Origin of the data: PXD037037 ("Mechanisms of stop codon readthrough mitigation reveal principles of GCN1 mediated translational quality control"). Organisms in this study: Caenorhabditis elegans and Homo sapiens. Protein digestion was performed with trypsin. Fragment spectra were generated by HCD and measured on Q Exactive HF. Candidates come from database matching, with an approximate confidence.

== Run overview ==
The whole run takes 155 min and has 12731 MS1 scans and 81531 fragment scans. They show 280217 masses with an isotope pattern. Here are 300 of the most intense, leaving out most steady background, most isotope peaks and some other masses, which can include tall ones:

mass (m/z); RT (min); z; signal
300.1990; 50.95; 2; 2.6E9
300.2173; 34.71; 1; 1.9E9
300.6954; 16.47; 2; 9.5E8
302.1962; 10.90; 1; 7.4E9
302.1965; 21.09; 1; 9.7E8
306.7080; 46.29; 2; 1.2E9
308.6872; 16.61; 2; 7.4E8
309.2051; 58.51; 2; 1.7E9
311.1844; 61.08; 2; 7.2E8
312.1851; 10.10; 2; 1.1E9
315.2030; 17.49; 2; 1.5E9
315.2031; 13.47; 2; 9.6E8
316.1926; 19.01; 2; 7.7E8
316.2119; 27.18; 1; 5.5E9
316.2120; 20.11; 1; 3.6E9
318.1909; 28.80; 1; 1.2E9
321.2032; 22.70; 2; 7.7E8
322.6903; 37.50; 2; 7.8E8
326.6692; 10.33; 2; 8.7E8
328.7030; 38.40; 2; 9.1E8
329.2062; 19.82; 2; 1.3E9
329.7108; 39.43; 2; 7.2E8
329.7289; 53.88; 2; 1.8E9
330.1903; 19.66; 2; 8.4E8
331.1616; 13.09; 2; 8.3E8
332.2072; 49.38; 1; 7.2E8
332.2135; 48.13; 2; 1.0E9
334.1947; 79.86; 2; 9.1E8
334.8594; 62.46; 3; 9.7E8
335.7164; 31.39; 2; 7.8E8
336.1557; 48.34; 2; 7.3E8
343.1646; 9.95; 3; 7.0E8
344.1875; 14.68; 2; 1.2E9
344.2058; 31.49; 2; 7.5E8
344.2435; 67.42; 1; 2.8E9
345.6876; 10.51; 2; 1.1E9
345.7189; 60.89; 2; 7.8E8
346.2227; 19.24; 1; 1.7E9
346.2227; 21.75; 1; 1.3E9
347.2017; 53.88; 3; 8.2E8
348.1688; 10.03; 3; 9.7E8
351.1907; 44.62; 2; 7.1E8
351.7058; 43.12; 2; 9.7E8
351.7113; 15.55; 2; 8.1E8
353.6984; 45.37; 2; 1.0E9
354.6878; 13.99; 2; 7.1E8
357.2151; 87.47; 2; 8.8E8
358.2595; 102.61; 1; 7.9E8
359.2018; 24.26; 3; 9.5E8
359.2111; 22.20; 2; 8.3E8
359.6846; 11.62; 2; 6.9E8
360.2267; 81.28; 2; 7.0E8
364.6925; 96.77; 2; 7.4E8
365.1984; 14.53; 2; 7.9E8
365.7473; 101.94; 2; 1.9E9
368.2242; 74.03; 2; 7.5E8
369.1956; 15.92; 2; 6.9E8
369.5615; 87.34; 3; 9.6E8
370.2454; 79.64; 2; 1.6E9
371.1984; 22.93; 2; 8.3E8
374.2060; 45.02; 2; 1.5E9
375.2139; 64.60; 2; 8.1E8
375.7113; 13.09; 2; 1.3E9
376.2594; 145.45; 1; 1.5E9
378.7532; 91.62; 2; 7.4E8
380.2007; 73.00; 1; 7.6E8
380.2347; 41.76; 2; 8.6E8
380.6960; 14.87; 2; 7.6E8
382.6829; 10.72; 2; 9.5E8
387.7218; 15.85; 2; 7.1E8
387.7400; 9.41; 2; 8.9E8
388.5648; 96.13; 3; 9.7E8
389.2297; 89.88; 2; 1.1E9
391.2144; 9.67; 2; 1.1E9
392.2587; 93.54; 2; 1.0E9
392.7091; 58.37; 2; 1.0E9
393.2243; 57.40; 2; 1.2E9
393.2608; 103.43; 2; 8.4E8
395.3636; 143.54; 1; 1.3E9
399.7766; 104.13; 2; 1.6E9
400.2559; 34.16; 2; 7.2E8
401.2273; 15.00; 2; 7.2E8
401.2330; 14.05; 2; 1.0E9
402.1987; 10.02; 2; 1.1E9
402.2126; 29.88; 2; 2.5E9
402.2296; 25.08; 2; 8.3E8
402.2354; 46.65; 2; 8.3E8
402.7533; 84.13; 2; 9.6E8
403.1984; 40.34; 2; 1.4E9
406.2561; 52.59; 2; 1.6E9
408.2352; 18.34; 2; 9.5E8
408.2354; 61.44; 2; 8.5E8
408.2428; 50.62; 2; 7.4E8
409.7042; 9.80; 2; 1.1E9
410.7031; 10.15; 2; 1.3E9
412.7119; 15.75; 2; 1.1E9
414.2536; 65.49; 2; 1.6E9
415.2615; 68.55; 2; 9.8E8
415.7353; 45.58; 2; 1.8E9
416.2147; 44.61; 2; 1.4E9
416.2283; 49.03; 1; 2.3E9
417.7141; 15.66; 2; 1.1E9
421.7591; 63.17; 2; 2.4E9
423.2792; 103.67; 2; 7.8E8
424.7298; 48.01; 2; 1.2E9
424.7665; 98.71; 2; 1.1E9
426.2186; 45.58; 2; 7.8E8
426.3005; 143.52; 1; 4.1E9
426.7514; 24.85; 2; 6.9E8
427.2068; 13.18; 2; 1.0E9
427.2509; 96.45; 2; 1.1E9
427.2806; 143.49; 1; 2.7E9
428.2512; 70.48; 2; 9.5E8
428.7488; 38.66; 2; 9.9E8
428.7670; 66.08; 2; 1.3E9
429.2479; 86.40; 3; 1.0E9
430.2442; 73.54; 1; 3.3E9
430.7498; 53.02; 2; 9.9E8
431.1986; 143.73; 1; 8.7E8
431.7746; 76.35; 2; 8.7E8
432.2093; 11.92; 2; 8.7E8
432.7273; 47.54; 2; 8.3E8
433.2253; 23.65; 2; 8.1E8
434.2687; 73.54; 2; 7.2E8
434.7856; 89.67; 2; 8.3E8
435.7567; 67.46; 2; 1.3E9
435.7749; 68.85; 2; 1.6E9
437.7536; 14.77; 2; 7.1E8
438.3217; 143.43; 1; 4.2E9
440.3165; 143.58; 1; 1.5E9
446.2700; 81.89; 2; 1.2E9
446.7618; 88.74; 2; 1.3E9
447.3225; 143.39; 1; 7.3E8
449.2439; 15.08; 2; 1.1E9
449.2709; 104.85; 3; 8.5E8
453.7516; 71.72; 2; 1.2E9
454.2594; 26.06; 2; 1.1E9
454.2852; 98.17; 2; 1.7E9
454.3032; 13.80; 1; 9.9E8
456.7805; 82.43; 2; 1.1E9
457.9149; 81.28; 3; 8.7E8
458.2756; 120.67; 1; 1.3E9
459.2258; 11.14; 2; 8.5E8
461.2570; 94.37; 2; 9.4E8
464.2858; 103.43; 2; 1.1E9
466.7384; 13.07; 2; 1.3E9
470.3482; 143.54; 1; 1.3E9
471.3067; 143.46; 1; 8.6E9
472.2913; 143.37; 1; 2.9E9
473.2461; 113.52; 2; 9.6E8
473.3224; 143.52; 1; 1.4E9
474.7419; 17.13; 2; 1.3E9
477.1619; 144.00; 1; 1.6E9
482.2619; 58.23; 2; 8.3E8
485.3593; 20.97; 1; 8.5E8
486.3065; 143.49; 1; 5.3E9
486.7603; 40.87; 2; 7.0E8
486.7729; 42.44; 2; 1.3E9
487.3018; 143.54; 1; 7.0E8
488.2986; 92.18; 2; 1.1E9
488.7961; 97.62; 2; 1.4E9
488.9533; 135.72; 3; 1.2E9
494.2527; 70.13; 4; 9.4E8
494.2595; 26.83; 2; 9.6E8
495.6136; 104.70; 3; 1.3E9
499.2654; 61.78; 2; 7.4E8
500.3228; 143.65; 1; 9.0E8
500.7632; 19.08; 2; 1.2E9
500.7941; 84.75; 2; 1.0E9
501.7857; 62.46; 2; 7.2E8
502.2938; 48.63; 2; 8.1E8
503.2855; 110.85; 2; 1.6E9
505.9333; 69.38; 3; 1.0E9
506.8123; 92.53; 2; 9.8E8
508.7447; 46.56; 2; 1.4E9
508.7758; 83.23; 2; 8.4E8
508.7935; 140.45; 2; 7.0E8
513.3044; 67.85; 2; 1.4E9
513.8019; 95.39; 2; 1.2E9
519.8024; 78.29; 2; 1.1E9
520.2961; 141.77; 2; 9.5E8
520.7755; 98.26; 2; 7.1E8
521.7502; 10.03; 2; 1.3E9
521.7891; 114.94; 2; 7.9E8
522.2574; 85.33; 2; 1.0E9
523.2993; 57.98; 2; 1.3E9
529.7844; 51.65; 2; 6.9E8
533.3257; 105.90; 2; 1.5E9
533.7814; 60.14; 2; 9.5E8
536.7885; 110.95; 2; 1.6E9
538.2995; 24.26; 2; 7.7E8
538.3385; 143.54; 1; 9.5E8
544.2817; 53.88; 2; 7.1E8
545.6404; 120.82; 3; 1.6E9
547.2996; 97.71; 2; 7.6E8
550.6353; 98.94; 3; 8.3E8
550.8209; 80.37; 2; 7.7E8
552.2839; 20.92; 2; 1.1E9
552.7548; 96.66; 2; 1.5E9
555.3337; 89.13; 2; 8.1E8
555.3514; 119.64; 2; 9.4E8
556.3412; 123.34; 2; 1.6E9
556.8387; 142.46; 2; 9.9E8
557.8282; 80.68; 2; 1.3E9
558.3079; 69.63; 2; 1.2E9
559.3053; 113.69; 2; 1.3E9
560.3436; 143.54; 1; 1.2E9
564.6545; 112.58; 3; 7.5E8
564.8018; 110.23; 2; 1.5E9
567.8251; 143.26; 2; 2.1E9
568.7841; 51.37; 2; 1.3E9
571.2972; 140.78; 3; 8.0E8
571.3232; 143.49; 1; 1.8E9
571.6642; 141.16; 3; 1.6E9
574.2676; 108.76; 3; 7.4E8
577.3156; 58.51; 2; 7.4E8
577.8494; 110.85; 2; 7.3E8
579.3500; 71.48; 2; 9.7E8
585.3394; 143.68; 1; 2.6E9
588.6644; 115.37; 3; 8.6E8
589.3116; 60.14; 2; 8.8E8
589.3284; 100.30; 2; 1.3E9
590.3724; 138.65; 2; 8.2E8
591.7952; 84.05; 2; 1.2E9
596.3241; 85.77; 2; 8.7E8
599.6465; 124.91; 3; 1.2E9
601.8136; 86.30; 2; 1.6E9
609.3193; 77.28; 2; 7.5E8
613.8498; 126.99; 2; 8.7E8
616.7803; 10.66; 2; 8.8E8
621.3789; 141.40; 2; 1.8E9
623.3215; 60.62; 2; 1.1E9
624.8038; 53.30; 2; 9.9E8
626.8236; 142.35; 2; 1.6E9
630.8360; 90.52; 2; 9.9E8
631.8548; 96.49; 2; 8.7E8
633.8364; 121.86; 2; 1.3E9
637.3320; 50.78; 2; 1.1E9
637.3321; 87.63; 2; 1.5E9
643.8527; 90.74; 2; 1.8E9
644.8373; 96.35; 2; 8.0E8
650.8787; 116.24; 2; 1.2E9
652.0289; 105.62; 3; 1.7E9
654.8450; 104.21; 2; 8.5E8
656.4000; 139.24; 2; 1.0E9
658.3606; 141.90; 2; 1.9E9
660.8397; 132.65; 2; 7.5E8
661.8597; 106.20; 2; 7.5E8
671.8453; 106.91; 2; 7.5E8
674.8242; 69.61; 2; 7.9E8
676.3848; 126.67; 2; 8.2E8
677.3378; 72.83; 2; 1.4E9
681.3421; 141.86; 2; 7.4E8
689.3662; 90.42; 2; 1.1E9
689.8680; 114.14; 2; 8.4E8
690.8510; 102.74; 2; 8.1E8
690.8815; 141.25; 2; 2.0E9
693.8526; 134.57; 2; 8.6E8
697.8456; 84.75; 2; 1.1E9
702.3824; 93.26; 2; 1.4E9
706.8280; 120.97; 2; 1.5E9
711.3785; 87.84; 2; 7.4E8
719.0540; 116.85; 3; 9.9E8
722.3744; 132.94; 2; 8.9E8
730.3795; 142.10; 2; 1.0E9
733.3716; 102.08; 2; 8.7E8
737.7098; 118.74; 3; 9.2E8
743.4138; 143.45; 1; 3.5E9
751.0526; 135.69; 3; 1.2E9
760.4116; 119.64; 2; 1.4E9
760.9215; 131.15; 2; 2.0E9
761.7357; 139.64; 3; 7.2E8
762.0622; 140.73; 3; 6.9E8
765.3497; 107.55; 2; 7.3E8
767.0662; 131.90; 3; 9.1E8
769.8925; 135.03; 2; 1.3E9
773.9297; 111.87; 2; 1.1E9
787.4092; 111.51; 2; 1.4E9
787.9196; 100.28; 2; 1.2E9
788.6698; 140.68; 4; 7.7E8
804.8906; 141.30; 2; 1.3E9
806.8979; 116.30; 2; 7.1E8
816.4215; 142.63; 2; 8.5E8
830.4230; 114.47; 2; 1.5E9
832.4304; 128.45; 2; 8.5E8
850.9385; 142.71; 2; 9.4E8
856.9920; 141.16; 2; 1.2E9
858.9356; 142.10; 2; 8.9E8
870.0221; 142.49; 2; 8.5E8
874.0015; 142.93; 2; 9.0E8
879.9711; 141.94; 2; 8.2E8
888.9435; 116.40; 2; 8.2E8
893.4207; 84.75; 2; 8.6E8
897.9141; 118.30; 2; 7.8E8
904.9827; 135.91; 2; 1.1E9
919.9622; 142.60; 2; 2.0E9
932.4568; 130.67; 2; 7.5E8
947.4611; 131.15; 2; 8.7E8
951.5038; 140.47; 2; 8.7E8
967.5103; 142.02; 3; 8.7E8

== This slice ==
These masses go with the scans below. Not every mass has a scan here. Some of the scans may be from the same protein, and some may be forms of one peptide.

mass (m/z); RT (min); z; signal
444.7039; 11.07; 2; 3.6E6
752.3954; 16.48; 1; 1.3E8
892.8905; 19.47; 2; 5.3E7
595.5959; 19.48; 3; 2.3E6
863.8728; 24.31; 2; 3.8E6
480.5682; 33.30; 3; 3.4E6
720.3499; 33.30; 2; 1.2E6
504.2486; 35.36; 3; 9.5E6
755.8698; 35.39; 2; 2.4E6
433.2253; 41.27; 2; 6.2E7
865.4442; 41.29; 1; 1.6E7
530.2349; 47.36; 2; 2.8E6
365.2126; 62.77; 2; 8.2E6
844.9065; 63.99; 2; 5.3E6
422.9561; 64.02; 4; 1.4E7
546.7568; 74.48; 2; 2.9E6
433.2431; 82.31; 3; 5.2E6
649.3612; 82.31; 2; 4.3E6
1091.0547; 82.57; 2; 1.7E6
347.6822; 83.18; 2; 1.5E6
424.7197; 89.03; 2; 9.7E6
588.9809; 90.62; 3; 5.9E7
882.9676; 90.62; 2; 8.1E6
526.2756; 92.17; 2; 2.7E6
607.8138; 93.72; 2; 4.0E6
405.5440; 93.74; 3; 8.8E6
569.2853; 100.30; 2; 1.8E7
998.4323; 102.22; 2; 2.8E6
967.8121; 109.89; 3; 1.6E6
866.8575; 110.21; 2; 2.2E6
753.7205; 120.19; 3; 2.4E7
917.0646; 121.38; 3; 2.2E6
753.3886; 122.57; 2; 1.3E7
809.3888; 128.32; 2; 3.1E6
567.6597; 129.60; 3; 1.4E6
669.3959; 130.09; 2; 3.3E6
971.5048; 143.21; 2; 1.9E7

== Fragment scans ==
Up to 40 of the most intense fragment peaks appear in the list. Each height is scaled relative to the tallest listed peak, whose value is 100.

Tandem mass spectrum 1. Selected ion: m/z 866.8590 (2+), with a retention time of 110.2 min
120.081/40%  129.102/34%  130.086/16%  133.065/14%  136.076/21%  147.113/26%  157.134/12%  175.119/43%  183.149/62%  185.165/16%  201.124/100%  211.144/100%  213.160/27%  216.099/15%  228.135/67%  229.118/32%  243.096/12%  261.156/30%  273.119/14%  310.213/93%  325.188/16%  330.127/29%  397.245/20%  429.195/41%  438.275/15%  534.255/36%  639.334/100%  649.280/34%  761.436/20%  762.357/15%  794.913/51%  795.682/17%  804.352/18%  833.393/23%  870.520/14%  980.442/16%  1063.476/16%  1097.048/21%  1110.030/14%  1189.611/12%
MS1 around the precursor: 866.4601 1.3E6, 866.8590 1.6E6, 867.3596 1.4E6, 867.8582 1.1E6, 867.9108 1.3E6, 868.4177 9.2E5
Top hit: DIDDFM[Oxidation]M[Oxidation]ALDGSENK
Certainty: almost certain
From: Enolase (enol-1, Q27527)
Labelled peaks: y1 at 147.113, y2 at 261.156, y5 at 534.255, y6 at 649.280, y7 at 762.357, y8 at 833.393, y9 at 980.442, b2 at 229.118, y1-H2O at 129.102, y1-NH3 at 130.086, y10-CH4SO at 1063.476, a2 at 201.124, immonium F at 120.081

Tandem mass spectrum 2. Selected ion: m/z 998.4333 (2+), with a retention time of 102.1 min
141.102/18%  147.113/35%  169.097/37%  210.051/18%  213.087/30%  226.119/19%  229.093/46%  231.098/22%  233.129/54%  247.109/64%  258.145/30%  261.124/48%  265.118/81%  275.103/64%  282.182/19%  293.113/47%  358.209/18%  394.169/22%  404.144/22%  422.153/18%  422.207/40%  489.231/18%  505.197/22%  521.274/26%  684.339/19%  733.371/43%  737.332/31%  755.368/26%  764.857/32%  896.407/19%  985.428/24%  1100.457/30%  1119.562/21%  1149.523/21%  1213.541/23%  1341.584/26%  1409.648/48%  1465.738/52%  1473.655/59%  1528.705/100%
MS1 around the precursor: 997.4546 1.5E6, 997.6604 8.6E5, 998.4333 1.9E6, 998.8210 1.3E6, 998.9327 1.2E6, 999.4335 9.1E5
Top hit: EYETPYLDDDAYVM[Oxidation]QK
Certainty: almost certain
From: Large ribosomal subunit protein uL29m (mrpl-47, Q2L6V2)
Labelled peaks: y1 at 147.113, y3 at 422.207, y4 at 521.274, y5 at 684.339, y6 at 755.368, y8 at 985.428, y9 at 1100.457, y10 at 1213.541, y12 at 1473.655, y12 2+ at 737.332, b2 at 293.113, b3 at 422.153, b7 at 896.407, y2-NH3 at 258.145, y3-CH4SO at 358.209, b2-H2O at 275.103, b3-H2O at 404.144, b4-H2O at 505.197, a2 at 265.118, ET-H2O internal at 213.087, ET internal at 231.098, PY-CO internal at 233.129, VM[Oxidation] internal at 247.109, PY internal at 261.124, PYLD internal at 489.231

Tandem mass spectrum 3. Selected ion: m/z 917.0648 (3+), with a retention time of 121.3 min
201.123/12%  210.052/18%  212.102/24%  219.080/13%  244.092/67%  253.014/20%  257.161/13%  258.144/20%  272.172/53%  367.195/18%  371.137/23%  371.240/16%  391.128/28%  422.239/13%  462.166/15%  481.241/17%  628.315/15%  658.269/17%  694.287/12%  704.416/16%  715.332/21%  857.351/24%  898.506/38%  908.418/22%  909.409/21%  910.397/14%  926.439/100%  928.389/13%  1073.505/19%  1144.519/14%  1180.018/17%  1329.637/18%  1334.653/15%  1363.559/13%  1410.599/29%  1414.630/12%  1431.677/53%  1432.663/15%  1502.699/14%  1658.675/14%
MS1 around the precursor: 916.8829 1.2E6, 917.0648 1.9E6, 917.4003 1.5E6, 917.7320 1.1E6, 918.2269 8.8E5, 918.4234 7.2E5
Top hit: DGAM[Oxidation]AYDNQQHAPNFFPNSFNYGK
Certainty: highly likely
From: Peroxisomal catalase 1 (ctl-2, Q27487)
Labelled peaks: y3 at 367.195, y4 at 481.241, y5 at 628.315, y6 at 715.332, y8 at 926.439, y9 at 1073.505, y12 at 1431.677, y13 at 1502.699, y19 2+ at 1144.519, y20 2+ at 1180.018, b3 at 244.092, b4 at 391.128, b5 at 462.166, y8-H2O at 908.418, y8-NH3 at 909.409, y12-NH3 at 1414.630, b15-H2O at 1658.675, PN internal at 212.102, AM[Oxidation] internal at 219.080

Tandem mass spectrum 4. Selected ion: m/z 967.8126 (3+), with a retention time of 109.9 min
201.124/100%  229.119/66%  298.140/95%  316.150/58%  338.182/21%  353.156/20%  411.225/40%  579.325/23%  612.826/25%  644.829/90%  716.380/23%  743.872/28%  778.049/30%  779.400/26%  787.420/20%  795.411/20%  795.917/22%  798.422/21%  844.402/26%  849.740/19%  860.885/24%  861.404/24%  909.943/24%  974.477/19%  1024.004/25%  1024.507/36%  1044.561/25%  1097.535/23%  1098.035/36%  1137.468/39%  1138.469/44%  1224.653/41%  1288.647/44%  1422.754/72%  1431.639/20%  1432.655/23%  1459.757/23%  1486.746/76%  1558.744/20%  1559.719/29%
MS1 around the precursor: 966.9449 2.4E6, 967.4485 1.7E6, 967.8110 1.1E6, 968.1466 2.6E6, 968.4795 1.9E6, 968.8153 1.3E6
Top hit: DLSLAQNASTNTQAPTPM[Oxidation]GSLAHQIYR
Certainty: highly likely
From: Probable 3-hydroxyisobutyrate dehydrogenase, mitochondrial (B0250.5, Q9XTI0)
Labelled peaks: y2 at 338.182, y4 at 579.325, y5 at 716.380, y6 at 787.420, y9 at 1044.561, y11 at 1288.647, y11 2+ at 644.829, y13 at 1486.746, y13 2+ at 743.872, y14 2+ at 779.400, b2 at 229.119, b3 at 316.150, y11-CH4SO at 1224.653, y11-CH4SO 2+ at 612.826, y13-CH4SO at 1422.754, b3-H2O at 298.140, b4-H2O at 411.225, a2 at 201.124

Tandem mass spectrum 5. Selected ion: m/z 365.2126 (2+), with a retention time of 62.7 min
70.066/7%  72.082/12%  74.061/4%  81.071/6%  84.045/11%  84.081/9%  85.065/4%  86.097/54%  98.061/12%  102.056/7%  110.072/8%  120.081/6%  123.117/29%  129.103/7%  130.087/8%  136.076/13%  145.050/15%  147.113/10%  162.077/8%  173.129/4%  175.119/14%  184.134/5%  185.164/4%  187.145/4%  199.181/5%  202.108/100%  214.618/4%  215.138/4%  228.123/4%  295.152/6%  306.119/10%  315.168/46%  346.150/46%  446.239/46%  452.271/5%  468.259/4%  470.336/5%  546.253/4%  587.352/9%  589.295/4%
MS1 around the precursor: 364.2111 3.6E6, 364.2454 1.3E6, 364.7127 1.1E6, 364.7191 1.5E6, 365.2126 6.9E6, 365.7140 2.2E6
Top hit: unassigned

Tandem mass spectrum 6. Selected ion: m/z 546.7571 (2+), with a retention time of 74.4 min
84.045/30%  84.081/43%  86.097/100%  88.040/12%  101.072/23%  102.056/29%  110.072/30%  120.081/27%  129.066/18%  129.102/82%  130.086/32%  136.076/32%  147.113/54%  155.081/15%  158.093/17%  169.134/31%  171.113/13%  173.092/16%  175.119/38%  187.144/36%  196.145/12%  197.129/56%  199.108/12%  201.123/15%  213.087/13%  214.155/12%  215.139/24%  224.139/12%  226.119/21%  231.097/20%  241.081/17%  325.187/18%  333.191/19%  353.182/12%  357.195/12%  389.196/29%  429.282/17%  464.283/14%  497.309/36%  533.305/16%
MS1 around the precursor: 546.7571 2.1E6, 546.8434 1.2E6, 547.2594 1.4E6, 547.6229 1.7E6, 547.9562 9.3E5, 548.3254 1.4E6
Top hit: EEGPM[Oxidation]SLWK
Certainty: almost certain
From: Probable calcium-binding mitochondrial carrier K02F3.2 (K02F3.2, Q21153)
Labelled peaks: y1 at 147.113, y2 at 333.191, y4 at 533.305, y6 2+ at 389.196, y1-H2O at 129.102, y1-NH3 at 130.086, b2-H2O at 241.081, a1 at 102.056, a2 at 231.097, immonium E-H2O at 84.045, immonium K-NH3 at 84.081, immonium L/I at 86.097

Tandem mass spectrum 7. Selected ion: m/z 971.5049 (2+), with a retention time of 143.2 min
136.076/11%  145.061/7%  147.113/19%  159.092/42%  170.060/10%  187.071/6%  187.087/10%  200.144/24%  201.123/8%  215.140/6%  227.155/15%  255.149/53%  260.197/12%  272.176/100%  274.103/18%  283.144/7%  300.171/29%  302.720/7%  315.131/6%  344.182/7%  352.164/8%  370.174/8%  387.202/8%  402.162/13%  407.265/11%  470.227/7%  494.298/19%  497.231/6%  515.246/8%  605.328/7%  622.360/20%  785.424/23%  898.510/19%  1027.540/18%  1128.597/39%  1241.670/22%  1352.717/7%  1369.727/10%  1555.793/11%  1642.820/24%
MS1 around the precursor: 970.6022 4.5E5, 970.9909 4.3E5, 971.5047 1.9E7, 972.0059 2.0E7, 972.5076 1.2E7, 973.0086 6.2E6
Top hit: WLSGEQLTELYQSFIK
Certainty: almost certain
From: Enolase (enol-1, Q27527)
Labelled peaks: y1 at 147.113, y2 at 260.197, y3 at 407.265, y4 at 494.298, y5 at 622.360, y6 at 785.424, y7 at 898.510, y8 at 1027.540, y9 at 1128.597, y10 at 1241.670, y11 at 1369.727, y13 at 1555.793, y14 at 1642.820, b2 at 300.171, b3 at 387.202, y5-NH3 at 605.328, y11-NH3 at 1352.717, a2 at 272.176, SG internal at 145.061, GE internal at 187.071, LS internal at 201.123, LT internal at 215.140, SGE internal at 274.103, GEQ internal at 315.131, LTE internal at 344.182, SGEQ internal at 402.162, immonium Y at 136.076, immonium W at 159.092

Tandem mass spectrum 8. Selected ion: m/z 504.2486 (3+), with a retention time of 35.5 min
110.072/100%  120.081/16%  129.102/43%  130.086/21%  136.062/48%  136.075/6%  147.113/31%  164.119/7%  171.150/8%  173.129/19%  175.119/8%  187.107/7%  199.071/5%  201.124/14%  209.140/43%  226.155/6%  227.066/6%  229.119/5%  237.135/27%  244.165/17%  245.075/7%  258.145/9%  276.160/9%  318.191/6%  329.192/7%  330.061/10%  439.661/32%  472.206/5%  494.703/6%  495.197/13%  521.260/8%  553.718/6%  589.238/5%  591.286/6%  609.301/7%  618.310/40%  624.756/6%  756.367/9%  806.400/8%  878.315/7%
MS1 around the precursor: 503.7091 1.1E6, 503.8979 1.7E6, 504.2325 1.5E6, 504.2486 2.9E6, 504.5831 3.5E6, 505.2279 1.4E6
Top hit: HVVDSAFHPSTGEK
Certainty: almost certain
From: Sidoreflexin (sfxn-1.5, Q22161)
Labelled peaks: y1 at 147.113, y2 at 276.160, y5 at 521.260, y6 at 618.310, b2 at 237.135, b6 at 609.301, b7 at 756.367, y1-H2O at 129.102, y1-NH3 at 130.086, y2-H2O at 258.145, b3-H2O at 318.191, b6-H2O at 591.286, a2 at 209.140, PSTGE internal at 472.206, immonium H at 110.072, immonium F at 120.081

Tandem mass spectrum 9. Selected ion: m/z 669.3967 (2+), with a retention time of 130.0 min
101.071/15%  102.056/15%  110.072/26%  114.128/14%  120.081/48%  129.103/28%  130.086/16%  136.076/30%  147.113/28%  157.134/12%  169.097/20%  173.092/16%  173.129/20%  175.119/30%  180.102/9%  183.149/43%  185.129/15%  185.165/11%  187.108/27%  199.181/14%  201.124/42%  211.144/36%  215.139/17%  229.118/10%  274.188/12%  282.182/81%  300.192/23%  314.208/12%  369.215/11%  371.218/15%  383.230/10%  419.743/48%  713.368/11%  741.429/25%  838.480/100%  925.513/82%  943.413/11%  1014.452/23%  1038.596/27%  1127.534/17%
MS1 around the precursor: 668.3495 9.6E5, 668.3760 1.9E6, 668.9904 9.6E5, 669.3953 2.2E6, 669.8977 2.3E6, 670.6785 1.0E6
Top hit: VSLLSPPQVLER
Certainty: almost certain
From: Major facilitator superfamily (MFS) profile domain-containing protein (mct-5, Q22109)
Labelled peaks: y1 at 175.119, y6 at 741.429, y6 2+ at 371.218, y7 at 838.480, y7 2+ at 419.743, y8 at 925.513, y9 at 1038.596, b2 at 187.108, b3 at 300.192, b2-H2O at 169.097, b3-H2O at 282.182, SL-CO internal at 173.129, SL internal at 201.124, SLL internal at 314.208, immonium Q at 101.071, immonium E at 102.056

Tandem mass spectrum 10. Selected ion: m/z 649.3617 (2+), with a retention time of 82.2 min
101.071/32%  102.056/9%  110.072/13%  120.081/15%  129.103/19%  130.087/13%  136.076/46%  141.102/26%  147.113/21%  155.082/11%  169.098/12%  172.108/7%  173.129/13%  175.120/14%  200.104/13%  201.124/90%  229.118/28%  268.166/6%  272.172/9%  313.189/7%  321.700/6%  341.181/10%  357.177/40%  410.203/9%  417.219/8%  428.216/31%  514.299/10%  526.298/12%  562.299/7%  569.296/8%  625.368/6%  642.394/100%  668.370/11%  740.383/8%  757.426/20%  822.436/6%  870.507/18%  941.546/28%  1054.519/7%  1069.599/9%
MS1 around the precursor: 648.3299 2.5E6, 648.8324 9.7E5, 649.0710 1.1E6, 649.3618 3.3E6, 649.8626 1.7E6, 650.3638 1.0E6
Top hit: DIQAIDPERLK
Certainty: almost certain
From: Probable calcium-binding mitochondrial carrier K02F3.2 (K02F3.2, Q21153)
Labelled peaks: y1 at 147.113, y5 at 642.394, y5 2+ at 321.700, y6 at 757.426, y7 at 870.507, y8 at 941.546, y9 at 1069.599, b2 at 229.118, b3 at 357.177, b4 at 428.216, y1-H2O at 129.103, y1-NH3 at 130.087, y5-NH3 at 625.368, y5-NH3 2+ at 313.189, y9-H2O 2+ at 526.298, b4-H2O at 410.203, a2 at 201.124, QA-CO internal at 172.108, QA internal at 200.104, immonium Q at 101.071, immonium E at 102.056

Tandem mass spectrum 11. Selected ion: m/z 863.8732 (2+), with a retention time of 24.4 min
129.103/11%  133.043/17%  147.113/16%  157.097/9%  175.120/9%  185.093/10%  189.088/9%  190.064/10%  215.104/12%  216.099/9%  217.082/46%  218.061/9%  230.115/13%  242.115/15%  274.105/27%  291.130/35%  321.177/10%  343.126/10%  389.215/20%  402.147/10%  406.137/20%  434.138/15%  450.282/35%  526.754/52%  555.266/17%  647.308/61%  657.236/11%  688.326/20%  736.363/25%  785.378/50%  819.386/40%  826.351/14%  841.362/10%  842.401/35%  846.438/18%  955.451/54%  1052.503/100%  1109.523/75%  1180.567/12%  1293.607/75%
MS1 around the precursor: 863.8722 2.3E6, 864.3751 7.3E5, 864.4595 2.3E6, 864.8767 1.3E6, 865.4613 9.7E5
Top hit: SEGC[Carbamidomethyl]P[Oxidation]AGPP[Oxidation]GPP[Oxidation]GEGGQK
Certainty: more likely than not
From: Cuticle collagen 19 (col-19, P18835), if the peptide is right
Labelled peaks: y1 at 147.113, y4 at 389.215, y7 at 688.326, y8 at 785.378, y9 at 842.401, y10 at 955.451, y11 at 1052.503, y11 2+ at 526.754, y12 at 1109.523, y12 2+ at 555.266, y13 at 1180.567, y14 at 1293.607, y14 2+ at 647.308, b2 at 217.082, b3 at 274.105, b4 at 434.138, y1-H2O at 129.103, b7-H2O at 657.236, a2 at 189.088, a4 at 406.137, P[Oxidation]A-CO internal at 157.097, P[Oxidation]A internal at 185.093, GC[Carbamidomethyl]-CO internal at 190.064, GC[Carbamidomethyl] internal at 218.061, P[Oxidation]AG internal at 242.115, GC[Carbamidomethyl]P[Oxidation]A internal at 402.147, immonium C(cam) at 133.043

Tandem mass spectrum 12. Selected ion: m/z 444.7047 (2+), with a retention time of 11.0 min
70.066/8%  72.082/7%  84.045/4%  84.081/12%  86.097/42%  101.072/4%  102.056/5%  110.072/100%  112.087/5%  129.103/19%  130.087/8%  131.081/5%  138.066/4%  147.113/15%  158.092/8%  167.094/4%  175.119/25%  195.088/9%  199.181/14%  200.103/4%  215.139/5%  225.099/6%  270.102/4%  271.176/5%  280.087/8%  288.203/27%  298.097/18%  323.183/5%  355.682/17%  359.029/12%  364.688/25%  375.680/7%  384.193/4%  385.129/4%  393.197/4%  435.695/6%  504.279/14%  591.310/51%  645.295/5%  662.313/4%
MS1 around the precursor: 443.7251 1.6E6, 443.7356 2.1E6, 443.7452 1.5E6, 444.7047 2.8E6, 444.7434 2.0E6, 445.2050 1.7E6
Top hit: C[Carbamidomethyl]HSDTIR
Certainty: almost certain
From: DIS3-like exonuclease 1 (DIS3L, Q8TF46, Homo sapiens)
Labelled peaks: y1 at 175.119, y2 at 288.203, y4 at 504.279, y5 at 591.310, y6 2+ at 364.688, b2 at 298.097, b3 at 385.129, y1-NH3 at 158.092, y2-NH3 at 271.176, y6-H2O 2+ at 355.682, b2-H2O at 280.087, a2 at 270.102, precursor-H2O 2+ at 435.695, TI internal at 215.139, HS internal at 225.099, immonium L/I at 86.097, immonium H at 110.072, immonium R-NH3 at 112.087

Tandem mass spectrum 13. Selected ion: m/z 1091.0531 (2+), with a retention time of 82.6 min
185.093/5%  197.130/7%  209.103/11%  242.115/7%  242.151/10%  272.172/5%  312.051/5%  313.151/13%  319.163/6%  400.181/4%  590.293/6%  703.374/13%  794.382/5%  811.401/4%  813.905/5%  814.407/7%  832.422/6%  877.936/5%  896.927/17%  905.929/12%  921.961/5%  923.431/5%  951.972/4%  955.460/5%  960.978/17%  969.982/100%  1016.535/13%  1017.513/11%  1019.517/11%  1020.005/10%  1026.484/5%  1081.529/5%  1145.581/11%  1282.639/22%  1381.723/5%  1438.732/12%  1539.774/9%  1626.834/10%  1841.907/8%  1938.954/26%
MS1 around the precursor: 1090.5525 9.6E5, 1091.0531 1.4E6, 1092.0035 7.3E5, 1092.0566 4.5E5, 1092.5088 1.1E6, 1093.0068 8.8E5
Top hit: AAVPSGASTGVHEALELRDGDK at M+1
Certainty: almost certain
From: Enolase (enol-1, Q27527)
Labelled peaks: y3 at 319.163, y5 at 590.293, y6 at 703.374, y7 at 832.422, y9 at 1016.535, y10 at 1145.581, y11 at 1282.639, y12 at 1381.723, y13 at 1438.732, y14 at 1539.774, y15 at 1626.834, y15 2+ at 813.905, y17 2+ at 877.936, y18 at 1841.907, y19 at 1938.954, y19 2+ at 969.982, y20 2+ at 1019.517, b3 at 242.151, b21 2+ at 1017.513, y7-H2O at 814.407, y19-H2O 2+ at 960.978, precursor-H2O 2+ at 1081.529, PS internal at 185.093, VP internal at 197.130, PSG internal at 242.115, PSGA internal at 313.151, PSGAS internal at 400.181

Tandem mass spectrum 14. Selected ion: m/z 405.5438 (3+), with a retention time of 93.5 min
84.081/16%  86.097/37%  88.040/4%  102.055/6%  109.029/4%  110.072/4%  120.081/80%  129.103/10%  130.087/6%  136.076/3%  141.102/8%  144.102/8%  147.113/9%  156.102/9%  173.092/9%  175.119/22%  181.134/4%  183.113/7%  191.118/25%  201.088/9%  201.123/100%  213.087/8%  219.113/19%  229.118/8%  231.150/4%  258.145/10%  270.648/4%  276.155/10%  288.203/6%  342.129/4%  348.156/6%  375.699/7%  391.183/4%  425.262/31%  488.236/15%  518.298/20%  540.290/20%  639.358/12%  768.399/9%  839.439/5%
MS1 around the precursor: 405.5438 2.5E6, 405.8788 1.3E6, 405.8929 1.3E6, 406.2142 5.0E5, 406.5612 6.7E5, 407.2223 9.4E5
Top hit: DIFAEVN[Deamidated]HIR
Certainty: almost certain
From: Nematode cuticle collagen N-terminal domain-containing protein (col-133, Q9XUE9)
Labelled peaks: y1 at 175.119, y2 at 288.203, y3 at 425.262, y4 at 540.290, y4 2+ at 270.648, y5 at 639.358, y6 at 768.399, y7 at 839.439, b2 at 229.118, y6-H2O 2+ at 375.699, a1 at 88.040, a2 at 201.123, AE-CO internal at 173.092, FA-CO internal at 191.118, AE internal at 201.088, FA internal at 219.113, FAE internal at 348.156, immonium L/I at 86.097, immonium E at 102.055, immonium H at 110.072, immonium F at 120.081

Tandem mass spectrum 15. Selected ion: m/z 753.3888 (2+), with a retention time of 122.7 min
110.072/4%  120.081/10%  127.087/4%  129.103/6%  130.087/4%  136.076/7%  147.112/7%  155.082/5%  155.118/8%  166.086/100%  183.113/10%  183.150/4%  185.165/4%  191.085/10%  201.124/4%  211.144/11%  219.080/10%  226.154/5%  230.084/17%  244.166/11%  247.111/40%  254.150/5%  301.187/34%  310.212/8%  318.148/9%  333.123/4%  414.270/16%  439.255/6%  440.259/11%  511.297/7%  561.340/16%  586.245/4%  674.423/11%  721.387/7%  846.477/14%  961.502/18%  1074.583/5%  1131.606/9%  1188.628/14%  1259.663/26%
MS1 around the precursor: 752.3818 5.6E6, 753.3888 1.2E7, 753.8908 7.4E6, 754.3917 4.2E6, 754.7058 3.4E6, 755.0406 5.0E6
Top hit: VM[Oxidation]AGGLDGDIFIGPK
Certainty: almost certain
From: Actin (arp-1, Q9NA98)
Labelled peaks: y1 at 147.112, y2 at 244.166, y3 at 301.187, y4 at 414.270, y5 at 561.340, y6 at 674.423, y8 at 846.477, y9 at 961.502, y10 at 1074.583, y11 at 1131.606, y12 at 1188.628, y13 at 1259.663, b2 at 247.111, b3 at 318.148, y1-H2O at 129.103, y1-NH3 at 130.087, y2-H2O at 226.154, b2-CH4SO at 183.113, b3-CH4SO at 254.150, precursor-CH4SO 2+ at 721.387, GP-CO internal at 127.087, GP internal at 155.082, M[Oxidation]A-CO internal at 191.085, M[Oxidation]A internal at 219.080, M[Oxidation]AGG internal at 333.123, immonium F at 120.081

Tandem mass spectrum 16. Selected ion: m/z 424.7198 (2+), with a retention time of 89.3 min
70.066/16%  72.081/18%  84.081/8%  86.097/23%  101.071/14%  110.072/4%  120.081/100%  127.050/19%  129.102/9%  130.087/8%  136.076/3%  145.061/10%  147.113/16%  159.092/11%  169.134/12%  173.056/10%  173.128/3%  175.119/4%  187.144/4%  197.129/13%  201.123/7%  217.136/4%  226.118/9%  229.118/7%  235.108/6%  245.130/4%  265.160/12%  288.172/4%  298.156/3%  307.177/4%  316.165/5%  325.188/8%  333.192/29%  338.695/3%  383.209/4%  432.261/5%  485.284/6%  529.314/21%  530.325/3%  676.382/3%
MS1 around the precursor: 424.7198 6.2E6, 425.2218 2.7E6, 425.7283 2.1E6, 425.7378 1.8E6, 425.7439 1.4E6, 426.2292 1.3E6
Top hit: GDFPVWK
Certainty: almost certain
From: Peroxisomal catalase 1 (ctl-2, Q27487)
Labelled peaks: y1 at 147.113, y2 at 333.192, y3 at 432.261, y4 at 529.314, y4 2+ at 265.160, y5 at 676.382, y5 2+ at 338.695, b2 at 173.056, y1-H2O at 129.102, y1-NH3 at 130.087, y2-NH3 at 316.165, a2 at 145.061, PV-CO internal at 169.134, PV internal at 197.129, FP-CO internal at 217.136, FP internal at 245.130, PVW internal at 383.209, immonium P at 70.066, immonium V at 72.081, immonium K-NH3 at 84.081, immonium F at 120.081, immonium W at 159.092

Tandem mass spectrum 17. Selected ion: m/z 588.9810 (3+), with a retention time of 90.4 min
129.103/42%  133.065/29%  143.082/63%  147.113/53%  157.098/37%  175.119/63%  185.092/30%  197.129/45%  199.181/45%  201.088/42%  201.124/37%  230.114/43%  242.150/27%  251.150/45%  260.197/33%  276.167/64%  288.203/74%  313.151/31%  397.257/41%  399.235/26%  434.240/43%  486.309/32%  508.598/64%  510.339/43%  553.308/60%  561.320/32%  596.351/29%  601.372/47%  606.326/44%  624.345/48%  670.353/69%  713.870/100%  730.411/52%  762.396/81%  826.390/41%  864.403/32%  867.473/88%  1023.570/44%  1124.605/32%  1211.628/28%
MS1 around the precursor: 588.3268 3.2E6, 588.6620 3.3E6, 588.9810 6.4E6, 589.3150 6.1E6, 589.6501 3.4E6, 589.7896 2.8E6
Top hit: AAVPSGASTGVHEALELR
Certainty: almost certain
From: Enolase (enol-1, Q27527)
Labelled peaks: y1 at 175.119, y2 at 288.203, y5 at 601.372, y6 at 730.411, y7 at 867.473, y7 2+ at 434.240, y9 at 1023.570, y10 at 1124.605, y11 at 1211.628, y11 2+ at 606.326, y13 2+ at 670.353, y14 2+ at 713.870, y15 2+ at 762.396, y15 3+ at 508.598, b2 at 143.082, b3 at 242.150, y3-H2O at 399.235, GV-CO internal at 129.103, GV internal at 157.098, PS internal at 185.092, VP internal at 197.129, EA internal at 201.088, PSGA internal at 313.151

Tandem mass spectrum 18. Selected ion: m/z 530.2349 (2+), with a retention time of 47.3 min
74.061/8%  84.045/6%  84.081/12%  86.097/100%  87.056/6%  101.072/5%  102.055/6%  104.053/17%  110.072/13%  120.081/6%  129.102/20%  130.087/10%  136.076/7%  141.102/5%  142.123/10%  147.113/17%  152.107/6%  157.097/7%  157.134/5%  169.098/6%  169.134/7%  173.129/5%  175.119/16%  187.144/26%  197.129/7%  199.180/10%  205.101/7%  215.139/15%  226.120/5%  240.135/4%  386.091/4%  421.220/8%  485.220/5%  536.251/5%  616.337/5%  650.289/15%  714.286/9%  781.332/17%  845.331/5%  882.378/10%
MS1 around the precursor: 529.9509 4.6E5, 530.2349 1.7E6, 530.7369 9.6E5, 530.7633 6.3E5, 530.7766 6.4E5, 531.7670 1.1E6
Top hit: LTMNDYM[Oxidation]R
Certainty: almost certain
From: Probable calcium-binding mitochondrial carrier K02F3.2 (K02F3.2, Q21153)
Labelled peaks: y1 at 175.119, y3 at 485.220, y5 at 714.286, y6 at 845.331, b2 at 215.139, y3-CH4SO at 421.220, y4-CH4SO at 536.251, y5-CH4SO at 650.289, y6-CH4SO at 781.332, y7-CH4SO at 882.378, b2-H2O at 197.129, a2 at 187.144, immonium T at 74.061, immonium L/I at 86.097, immonium N at 87.056, immonium M at 104.053, immonium Y at 136.076

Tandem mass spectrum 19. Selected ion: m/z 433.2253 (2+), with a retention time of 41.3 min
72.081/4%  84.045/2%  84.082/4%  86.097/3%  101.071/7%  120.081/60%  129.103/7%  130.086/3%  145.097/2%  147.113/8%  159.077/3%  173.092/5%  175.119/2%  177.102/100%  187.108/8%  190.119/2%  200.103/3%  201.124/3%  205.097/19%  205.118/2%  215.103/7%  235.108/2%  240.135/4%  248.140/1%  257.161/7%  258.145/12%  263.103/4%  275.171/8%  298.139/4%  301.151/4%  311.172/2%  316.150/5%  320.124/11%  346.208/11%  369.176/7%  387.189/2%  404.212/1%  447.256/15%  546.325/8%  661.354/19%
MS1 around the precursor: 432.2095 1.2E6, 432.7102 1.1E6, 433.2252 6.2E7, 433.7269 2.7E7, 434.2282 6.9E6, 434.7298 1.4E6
Top hit: GFDVTAQK
Certainty: almost certain
From: Enolase (enol-1, Q27527)
Labelled peaks: y1 at 147.113, y2 at 275.171, y3 at 346.208, y4 at 447.256, y5 at 546.325, y6 at 661.354, b2 at 205.097, b3 at 320.124, y1-H2O at 129.103, y1-NH3 at 130.086, y2-H2O at 257.161, y2-NH3 at 258.145, a2 at 177.102, TA-CO internal at 145.097, TA internal at 173.092, DV-CO internal at 187.108, AQ internal at 200.103, VT internal at 201.124, DV internal at 215.103, FD-CO internal at 235.108, FD internal at 263.103, DVT-H2O internal at 298.139, TAQ internal at 301.151, DVT internal at 316.150, DVTA internal at 387.189, immonium V at 72.081, immonium Q-NH3 at 84.045, immonium K-NH3 at 84.082, immonium Q at 101.071, immonium F at 120.081

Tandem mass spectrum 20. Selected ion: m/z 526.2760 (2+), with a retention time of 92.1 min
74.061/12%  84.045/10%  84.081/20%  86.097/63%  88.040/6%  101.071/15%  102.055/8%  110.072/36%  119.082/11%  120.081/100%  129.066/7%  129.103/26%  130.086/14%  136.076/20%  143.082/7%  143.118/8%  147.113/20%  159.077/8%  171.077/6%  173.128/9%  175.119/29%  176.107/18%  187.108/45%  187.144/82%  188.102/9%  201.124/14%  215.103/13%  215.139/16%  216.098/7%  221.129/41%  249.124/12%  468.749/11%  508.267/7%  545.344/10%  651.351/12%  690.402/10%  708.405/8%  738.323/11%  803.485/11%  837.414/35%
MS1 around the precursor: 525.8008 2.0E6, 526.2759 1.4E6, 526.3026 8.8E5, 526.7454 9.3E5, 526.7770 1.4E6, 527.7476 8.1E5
Top hit: TIADEFISR
Certainty: highly likely
From: Delta(9)-fatty-acid desaturase fat-7 (fat-7, G5EGH6)
Labelled peaks: y1 at 175.119, y5 at 651.351, y7 at 837.414, b2 at 215.139, a1 at 74.061, a2 at 187.144, IS-CO internal at 173.128, IS internal at 201.124, immonium E-H2O at 84.045, immonium L/I at 86.097, immonium D at 88.040, immonium E at 102.055, immonium F at 120.081

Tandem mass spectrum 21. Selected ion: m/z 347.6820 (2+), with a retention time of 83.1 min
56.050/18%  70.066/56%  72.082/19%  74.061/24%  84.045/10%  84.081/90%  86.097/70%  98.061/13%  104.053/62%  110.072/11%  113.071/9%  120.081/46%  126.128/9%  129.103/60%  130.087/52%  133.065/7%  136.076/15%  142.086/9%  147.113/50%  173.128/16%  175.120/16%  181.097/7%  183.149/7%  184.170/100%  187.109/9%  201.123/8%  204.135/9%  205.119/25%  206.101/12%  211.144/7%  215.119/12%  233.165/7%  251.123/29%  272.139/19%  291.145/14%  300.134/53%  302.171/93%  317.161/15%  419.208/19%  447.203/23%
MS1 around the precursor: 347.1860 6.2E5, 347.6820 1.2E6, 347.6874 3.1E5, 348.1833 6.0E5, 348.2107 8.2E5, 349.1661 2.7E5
Top hit: no peptide assigned

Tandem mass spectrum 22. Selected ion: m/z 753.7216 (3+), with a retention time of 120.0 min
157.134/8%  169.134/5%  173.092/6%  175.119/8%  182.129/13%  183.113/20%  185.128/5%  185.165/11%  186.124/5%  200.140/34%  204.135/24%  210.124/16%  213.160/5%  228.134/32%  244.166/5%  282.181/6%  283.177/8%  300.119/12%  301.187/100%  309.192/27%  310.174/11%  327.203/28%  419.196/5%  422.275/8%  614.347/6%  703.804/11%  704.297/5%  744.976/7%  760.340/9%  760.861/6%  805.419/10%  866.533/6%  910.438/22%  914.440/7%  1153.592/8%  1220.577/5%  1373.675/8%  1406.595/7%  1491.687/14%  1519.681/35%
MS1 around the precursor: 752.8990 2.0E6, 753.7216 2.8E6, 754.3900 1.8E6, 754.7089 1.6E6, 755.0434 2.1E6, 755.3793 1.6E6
Top hit: QVVIPSDFGYGDDGRAPAIPGK
Certainty: highly likely
From: peptidylprolyl isomerase (fkb-5, Q95Q60)
Labelled peaks: y2 at 204.135, y3 at 301.187, y9 at 866.533, y12 at 1153.592, y14 at 1373.675, y18 2+ at 910.438, b2 at 228.134, b3 at 327.203, y2-H2O at 186.124, y3-H2O at 283.177, b2-H2O at 210.124, b3-H2O at 309.192, b3-NH3 at 310.174, b4-H2O at 422.275, b18-H2O 2+ at 914.440, a2 at 200.140, AI-CO internal at 157.134, AI internal at 185.128, VI-CO internal at 185.165, VI internal at 213.160, PAI internal at 282.181, PSD internal at 300.119

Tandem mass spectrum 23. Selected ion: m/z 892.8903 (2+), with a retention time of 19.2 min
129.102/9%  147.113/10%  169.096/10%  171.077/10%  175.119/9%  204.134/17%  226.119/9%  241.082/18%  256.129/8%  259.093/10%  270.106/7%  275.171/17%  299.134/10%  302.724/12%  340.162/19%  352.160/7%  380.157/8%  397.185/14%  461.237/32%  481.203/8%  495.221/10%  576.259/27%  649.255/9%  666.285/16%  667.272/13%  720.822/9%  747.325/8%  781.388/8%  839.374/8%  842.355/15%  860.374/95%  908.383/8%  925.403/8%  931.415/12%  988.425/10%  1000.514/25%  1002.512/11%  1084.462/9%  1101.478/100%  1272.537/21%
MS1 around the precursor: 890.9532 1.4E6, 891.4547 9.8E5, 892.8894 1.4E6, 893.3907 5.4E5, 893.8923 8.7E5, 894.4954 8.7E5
Top hit: GETGPAGNP[Oxidation]GAP[Oxidation]GNDGEAGK
Certainty: highly likely
From: Cuticle collagen 19 (col-19, P18835)
Labelled peaks: y1 at 147.113, y2 at 204.134, y3 at 275.171, y5 at 461.237, y6 at 576.259, y8 at 747.325, y9 at 860.374, y10 at 931.415, y11 at 988.425, y12 at 1101.478, y14 at 1272.537, y16 2+ at 720.822, b11 at 925.403, y1-H2O at 129.102, y9-H2O at 842.355, y12-NH3 at 1084.462, b3-H2O at 270.106, b6-H2O at 495.221, b8-H2O at 666.285, b8-NH3 at 667.272, b11-NH3 at 908.383, PA internal at 169.096, P[Oxidation]G internal at 171.077, GPA internal at 226.119, TGP internal at 256.129, GAP[Oxidation]G internal at 299.134, PAGN internal at 340.162

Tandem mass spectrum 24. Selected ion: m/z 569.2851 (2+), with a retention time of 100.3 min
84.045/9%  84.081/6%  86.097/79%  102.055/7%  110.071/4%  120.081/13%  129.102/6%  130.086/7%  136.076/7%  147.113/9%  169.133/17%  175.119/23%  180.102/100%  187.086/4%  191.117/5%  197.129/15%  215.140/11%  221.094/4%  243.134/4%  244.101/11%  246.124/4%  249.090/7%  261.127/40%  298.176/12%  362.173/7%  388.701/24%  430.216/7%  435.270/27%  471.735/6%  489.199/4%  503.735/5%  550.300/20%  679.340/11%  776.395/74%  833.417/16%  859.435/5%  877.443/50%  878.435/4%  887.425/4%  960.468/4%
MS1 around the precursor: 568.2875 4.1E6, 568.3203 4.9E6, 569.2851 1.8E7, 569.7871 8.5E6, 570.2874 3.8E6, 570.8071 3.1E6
Top hit: LM[Oxidation]TPEDFIR
Certainty: almost certain
From: Probable calcium-binding mitochondrial carrier K02F3.2 (K02F3.2, Q21153)
Labelled peaks: y1 at 175.119, y3 at 435.270, y4 at 550.300, y5 at 679.340, y6 at 776.395, y6 2+ at 388.701, y7 at 877.443, b2 at 261.127, b3 at 362.173, y7-H2O at 859.435, y7-H2O 2+ at 430.216, y8-H2O 2+ at 503.735, b2-CH4SO at 197.129, b3-CH4SO at 298.176, M[Oxidation]T-CO internal at 221.094, M[Oxidation]T internal at 249.090, PEDF internal at 489.199, immonium E-H2O at 84.045, immonium L/I at 86.097, immonium E at 102.055, immonium F at 120.081

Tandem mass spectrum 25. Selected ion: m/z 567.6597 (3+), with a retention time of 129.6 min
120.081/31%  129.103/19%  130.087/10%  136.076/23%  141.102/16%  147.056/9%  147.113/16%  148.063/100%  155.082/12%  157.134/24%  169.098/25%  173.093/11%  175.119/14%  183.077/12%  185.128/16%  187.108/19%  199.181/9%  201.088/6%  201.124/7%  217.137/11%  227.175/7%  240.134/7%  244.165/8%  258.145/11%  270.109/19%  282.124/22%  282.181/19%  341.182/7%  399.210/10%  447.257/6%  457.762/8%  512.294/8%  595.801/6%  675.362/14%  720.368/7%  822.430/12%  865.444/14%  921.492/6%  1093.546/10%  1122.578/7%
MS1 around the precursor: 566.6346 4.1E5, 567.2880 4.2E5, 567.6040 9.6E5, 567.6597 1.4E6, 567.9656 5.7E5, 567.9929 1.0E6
Top hit: IAPALIAK[Carboxymethyl]GFDVTAQK
Certainty: about even
From: Enolase (enol-1, Q27527), if the peptide is right
Labelled peaks: y1 at 147.113, y4 at 447.257, y8 at 865.444, y10 at 1122.578, b2 at 185.128, b3 at 282.181, y1-H2O at 129.103, y1-NH3 at 130.087, y2-NH3 at 258.145, b10-NH3 2+ at 512.294, a2 at 157.134, APA internal at 240.134, immonium F at 120.081

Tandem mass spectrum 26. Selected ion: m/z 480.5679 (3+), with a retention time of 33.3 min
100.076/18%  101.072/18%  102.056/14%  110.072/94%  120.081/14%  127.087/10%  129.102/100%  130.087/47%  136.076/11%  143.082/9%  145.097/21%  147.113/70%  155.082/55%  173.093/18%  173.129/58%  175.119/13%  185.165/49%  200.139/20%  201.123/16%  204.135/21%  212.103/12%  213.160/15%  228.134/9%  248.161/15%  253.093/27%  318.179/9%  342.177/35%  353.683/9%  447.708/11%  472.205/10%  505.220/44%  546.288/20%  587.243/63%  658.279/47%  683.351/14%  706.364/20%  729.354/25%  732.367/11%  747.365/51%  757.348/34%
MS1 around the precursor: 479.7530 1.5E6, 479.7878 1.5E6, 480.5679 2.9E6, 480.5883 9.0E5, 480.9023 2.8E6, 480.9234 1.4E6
Top hit: RDAEDAVHDLNGK
Certainty: almost certain
From: Probable splicing factor, arginine/serine-rich 1 (rsp-1, Q23121)
Labelled peaks: y1 at 147.113, y2 at 204.135, y3 at 318.179, y5 at 546.288, y6 at 683.351, y6 2+ at 342.177, b5 at 587.243, b6 at 658.279, b7 at 757.348, b8 2+ at 447.708, b9 2+ at 505.220, y1-H2O at 129.102, y1-NH3 at 130.087, a7 at 729.354, LN-CO internal at 200.139, LN internal at 228.134, HD internal at 253.093, immonium E at 102.056, immonium H at 110.072

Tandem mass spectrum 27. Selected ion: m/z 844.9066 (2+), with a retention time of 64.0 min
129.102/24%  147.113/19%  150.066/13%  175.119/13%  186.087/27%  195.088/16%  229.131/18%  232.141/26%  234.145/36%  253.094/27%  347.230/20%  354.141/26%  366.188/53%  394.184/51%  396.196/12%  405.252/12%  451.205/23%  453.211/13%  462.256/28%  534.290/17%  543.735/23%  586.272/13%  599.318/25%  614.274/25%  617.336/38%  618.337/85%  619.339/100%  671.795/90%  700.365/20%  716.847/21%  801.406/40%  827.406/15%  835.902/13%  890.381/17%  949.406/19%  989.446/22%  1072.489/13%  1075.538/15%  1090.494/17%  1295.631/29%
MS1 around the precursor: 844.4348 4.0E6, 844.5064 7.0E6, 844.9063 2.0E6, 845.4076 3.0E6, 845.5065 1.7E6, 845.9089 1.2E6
Top hit: GAGAHGYFEVTHDISK
Certainty: almost certain
From: Peroxisomal catalase 1 (ctl-2, Q27487)
Labelled peaks: y1 at 147.113, y2 at 234.145, y3 at 347.230, y4 at 462.256, y5 at 599.318, y6 at 700.365, y9 at 1075.538, y11 at 1295.631, y12 2+ at 716.847, b3 at 186.087, b5 at 394.184, b6 at 451.205, b7 at 614.274, b9 at 890.381, b10 at 989.446, b11 at 1090.494, b13 2+ at 671.795, y1-H2O at 129.102, b11-H2O at 1072.489, a5 at 366.188, a7 at 586.272, precursor-H2O 2+ at 835.902, HG internal at 195.088, HD internal at 253.094, THD internal at 354.141, VTHD internal at 453.211

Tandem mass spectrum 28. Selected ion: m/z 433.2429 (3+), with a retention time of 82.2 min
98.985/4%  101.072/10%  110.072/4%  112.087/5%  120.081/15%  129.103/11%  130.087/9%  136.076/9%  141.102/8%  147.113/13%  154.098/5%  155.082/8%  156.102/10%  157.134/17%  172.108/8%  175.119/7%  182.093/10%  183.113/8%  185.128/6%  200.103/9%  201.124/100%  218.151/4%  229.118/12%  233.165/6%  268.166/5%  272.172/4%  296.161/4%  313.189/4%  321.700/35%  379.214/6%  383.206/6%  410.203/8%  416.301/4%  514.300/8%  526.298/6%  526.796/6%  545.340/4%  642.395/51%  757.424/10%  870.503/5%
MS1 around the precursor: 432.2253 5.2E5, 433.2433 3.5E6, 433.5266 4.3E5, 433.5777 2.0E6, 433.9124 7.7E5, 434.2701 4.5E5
The same neutral mass as scan 10, in a different charge state and at about the same time. The peaks in common include scan 10's b2, y1, y5, y5 2+, y6 and y7.
Top hit: DIQAIDPERLK
Certainty: almost certain
From: Probable calcium-binding mitochondrial carrier K02F3.2 (K02F3.2, Q21153)
Labelled peaks: y1 at 147.113, y3 at 416.301, y4 at 545.340, y5 at 642.395, y5 2+ at 321.700, y6 at 757.424, y6 2+ at 379.214, y7 at 870.503, b2 at 229.118, y1-H2O at 129.103, y1-NH3 at 130.087, y5-NH3 2+ at 313.189, y9-H2O 2+ at 526.298, y9-NH3 2+ at 526.796, b4-H2O at 410.203, a2 at 201.124, AI-CO internal at 157.134, QA-CO internal at 172.108, AI internal at 185.128, QA internal at 200.103, PER internal at 383.206, immonium Q at 101.072, immonium R-NH3 at 112.087

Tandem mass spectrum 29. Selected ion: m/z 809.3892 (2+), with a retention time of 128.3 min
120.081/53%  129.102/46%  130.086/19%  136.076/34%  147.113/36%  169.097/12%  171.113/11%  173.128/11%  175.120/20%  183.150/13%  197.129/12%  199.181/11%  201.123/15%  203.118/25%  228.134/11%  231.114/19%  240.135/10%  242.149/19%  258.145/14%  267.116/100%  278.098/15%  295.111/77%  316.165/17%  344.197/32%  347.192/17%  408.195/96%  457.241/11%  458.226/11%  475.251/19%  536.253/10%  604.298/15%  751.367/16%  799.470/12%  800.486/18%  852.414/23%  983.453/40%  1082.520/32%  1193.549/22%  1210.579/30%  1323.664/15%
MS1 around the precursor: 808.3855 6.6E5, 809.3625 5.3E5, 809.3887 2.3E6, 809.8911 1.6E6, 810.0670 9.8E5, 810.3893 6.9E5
Top hit: M[Oxidation]FIQVMTFEQAEK
Certainty: almost certain
From: Peroxisomal catalase 1 (ctl-2, Q27487) (or a close relative)
Labelled peaks: y1 at 147.113, y3 at 347.192, y4 at 475.251, y5 at 604.298, y6 at 751.367, y7 at 852.414, y8 at 983.453, y9 at 1082.520, y10 at 1210.579, y11 at 1323.664, b2 at 295.111, b3 at 408.195, b4 at 536.253, y1-H2O at 129.102, y1-NH3 at 130.086, y2-H2O at 258.145, y4-H2O at 457.241, y4-NH3 at 458.226, y10-NH3 at 1193.549, b2-CH4SO at 231.114, b3-CH4SO at 344.197, a2 at 267.116, QV internal at 228.134, IQ internal at 242.149, immonium F at 120.081

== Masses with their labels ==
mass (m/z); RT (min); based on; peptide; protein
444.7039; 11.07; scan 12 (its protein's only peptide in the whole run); C[Carbamidomethyl]HSDTIR; DIS3L (rests on one peptide)
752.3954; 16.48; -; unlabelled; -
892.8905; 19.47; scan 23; GETGPAGNP[Oxidation]GAP[Oxidation]GNDGEAGK; col-19
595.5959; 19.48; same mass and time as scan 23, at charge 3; GETGPAGNP[Oxidation]GAP[Oxidation]GNDGEAGK; col-19
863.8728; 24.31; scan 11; SEGC[Carbamidomethyl]P[Oxidation]AGPP[Oxidation]GPP[Oxidation]GEGGQK (uncertain); col-19, if the peptide is right
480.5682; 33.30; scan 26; RDAEDAVHDLNGK; rsp-1
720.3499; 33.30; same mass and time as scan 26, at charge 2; RDAEDAVHDLNGK; rsp-1
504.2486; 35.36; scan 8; HVVDSAFHPSTGEK; sfxn-1.5
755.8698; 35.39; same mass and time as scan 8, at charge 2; HVVDSAFHPSTGEK; sfxn-1.5
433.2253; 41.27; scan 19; GFDVTAQK; enol-1
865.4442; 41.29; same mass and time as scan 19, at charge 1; GFDVTAQK; enol-1
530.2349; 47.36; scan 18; LTMNDYM[Oxidation]R; K02F3.2
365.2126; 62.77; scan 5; unlabelled; -
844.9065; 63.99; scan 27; GAGAHGYFEVTHDISK; ctl-2
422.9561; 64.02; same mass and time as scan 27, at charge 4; GAGAHGYFEVTHDISK; ctl-2
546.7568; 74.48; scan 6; EEGPM[Oxidation]SLWK; K02F3.2
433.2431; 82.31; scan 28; DIQAIDPERLK; K02F3.2
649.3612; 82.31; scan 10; DIQAIDPERLK; K02F3.2
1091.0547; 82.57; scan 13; AAVPSGASTGVHEALELRDGDK at M+1; enol-1
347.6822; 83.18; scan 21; unlabelled; -
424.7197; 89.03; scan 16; GDFPVWK; ctl-2
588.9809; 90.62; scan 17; AAVPSGASTGVHEALELR; enol-1
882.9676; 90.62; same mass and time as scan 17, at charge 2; AAVPSGASTGVHEALELR; enol-1
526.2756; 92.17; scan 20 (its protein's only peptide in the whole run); TIADEFISR; fat-7 (rests on one peptide)
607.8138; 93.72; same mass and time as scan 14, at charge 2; DIFAEVN[Deamidated]HIR; col-133
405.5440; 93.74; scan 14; DIFAEVN[Deamidated]HIR; col-133
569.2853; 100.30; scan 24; LM[Oxidation]TPEDFIR; K02F3.2
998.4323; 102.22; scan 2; EYETPYLDDDAYVM[Oxidation]QK; mrpl-47
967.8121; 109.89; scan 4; DLSLAQNASTNTQAPTPM[Oxidation]GSLAHQIYR; B0250.5
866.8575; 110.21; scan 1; DIDDFM[Oxidation]M[Oxidation]ALDGSENK; enol-1
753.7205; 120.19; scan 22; QVVIPSDFGYGDDGRAPAIPGK; fkb-5
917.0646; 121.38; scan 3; DGAM[Oxidation]AYDNQQHAPNFFPNSFNYGK; ctl-2
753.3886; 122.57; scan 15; VM[Oxidation]AGGLDGDIFIGPK; arp-1
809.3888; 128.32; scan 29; M[Oxidation]FIQVMTFEQAEK; ctl-2 (or a close relative)
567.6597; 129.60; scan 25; IAPALIAK[Carboxymethyl]GFDVTAQK (only a guess); enol-1, if the peptide is right
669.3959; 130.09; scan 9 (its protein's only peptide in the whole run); VSLLSPPQVLER; mct-5 (rests on one peptide)
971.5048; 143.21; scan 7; WLSGEQLTELYQSFIK; enol-1

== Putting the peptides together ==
- Scans 1, 7, 13, 17 and 19: 5 peptides of Enolase (enol-1, Q27527). These scans cover residues 33-54, 81-103 and 271-286 of its 434 residues. Scan 25 may belong here too.
- Scans 3, 16, 27 and 29: 4 peptides of Peroxisomal catalase 1 (ctl-2, Q27487). These scans cover residues 74-89, 268-287 and 385-408 of its 500 residues. 1 of the peptides could also come from a close relative.
- Scans 6, 10, 18, 24 and 28: 4 peptides of Probable calcium-binding mitochondrial carrier K02F3.2 (K02F3.2, Q21153). These scans cover residues 74-82, 339-349, 459-466 and 622-630 of its 716 residues.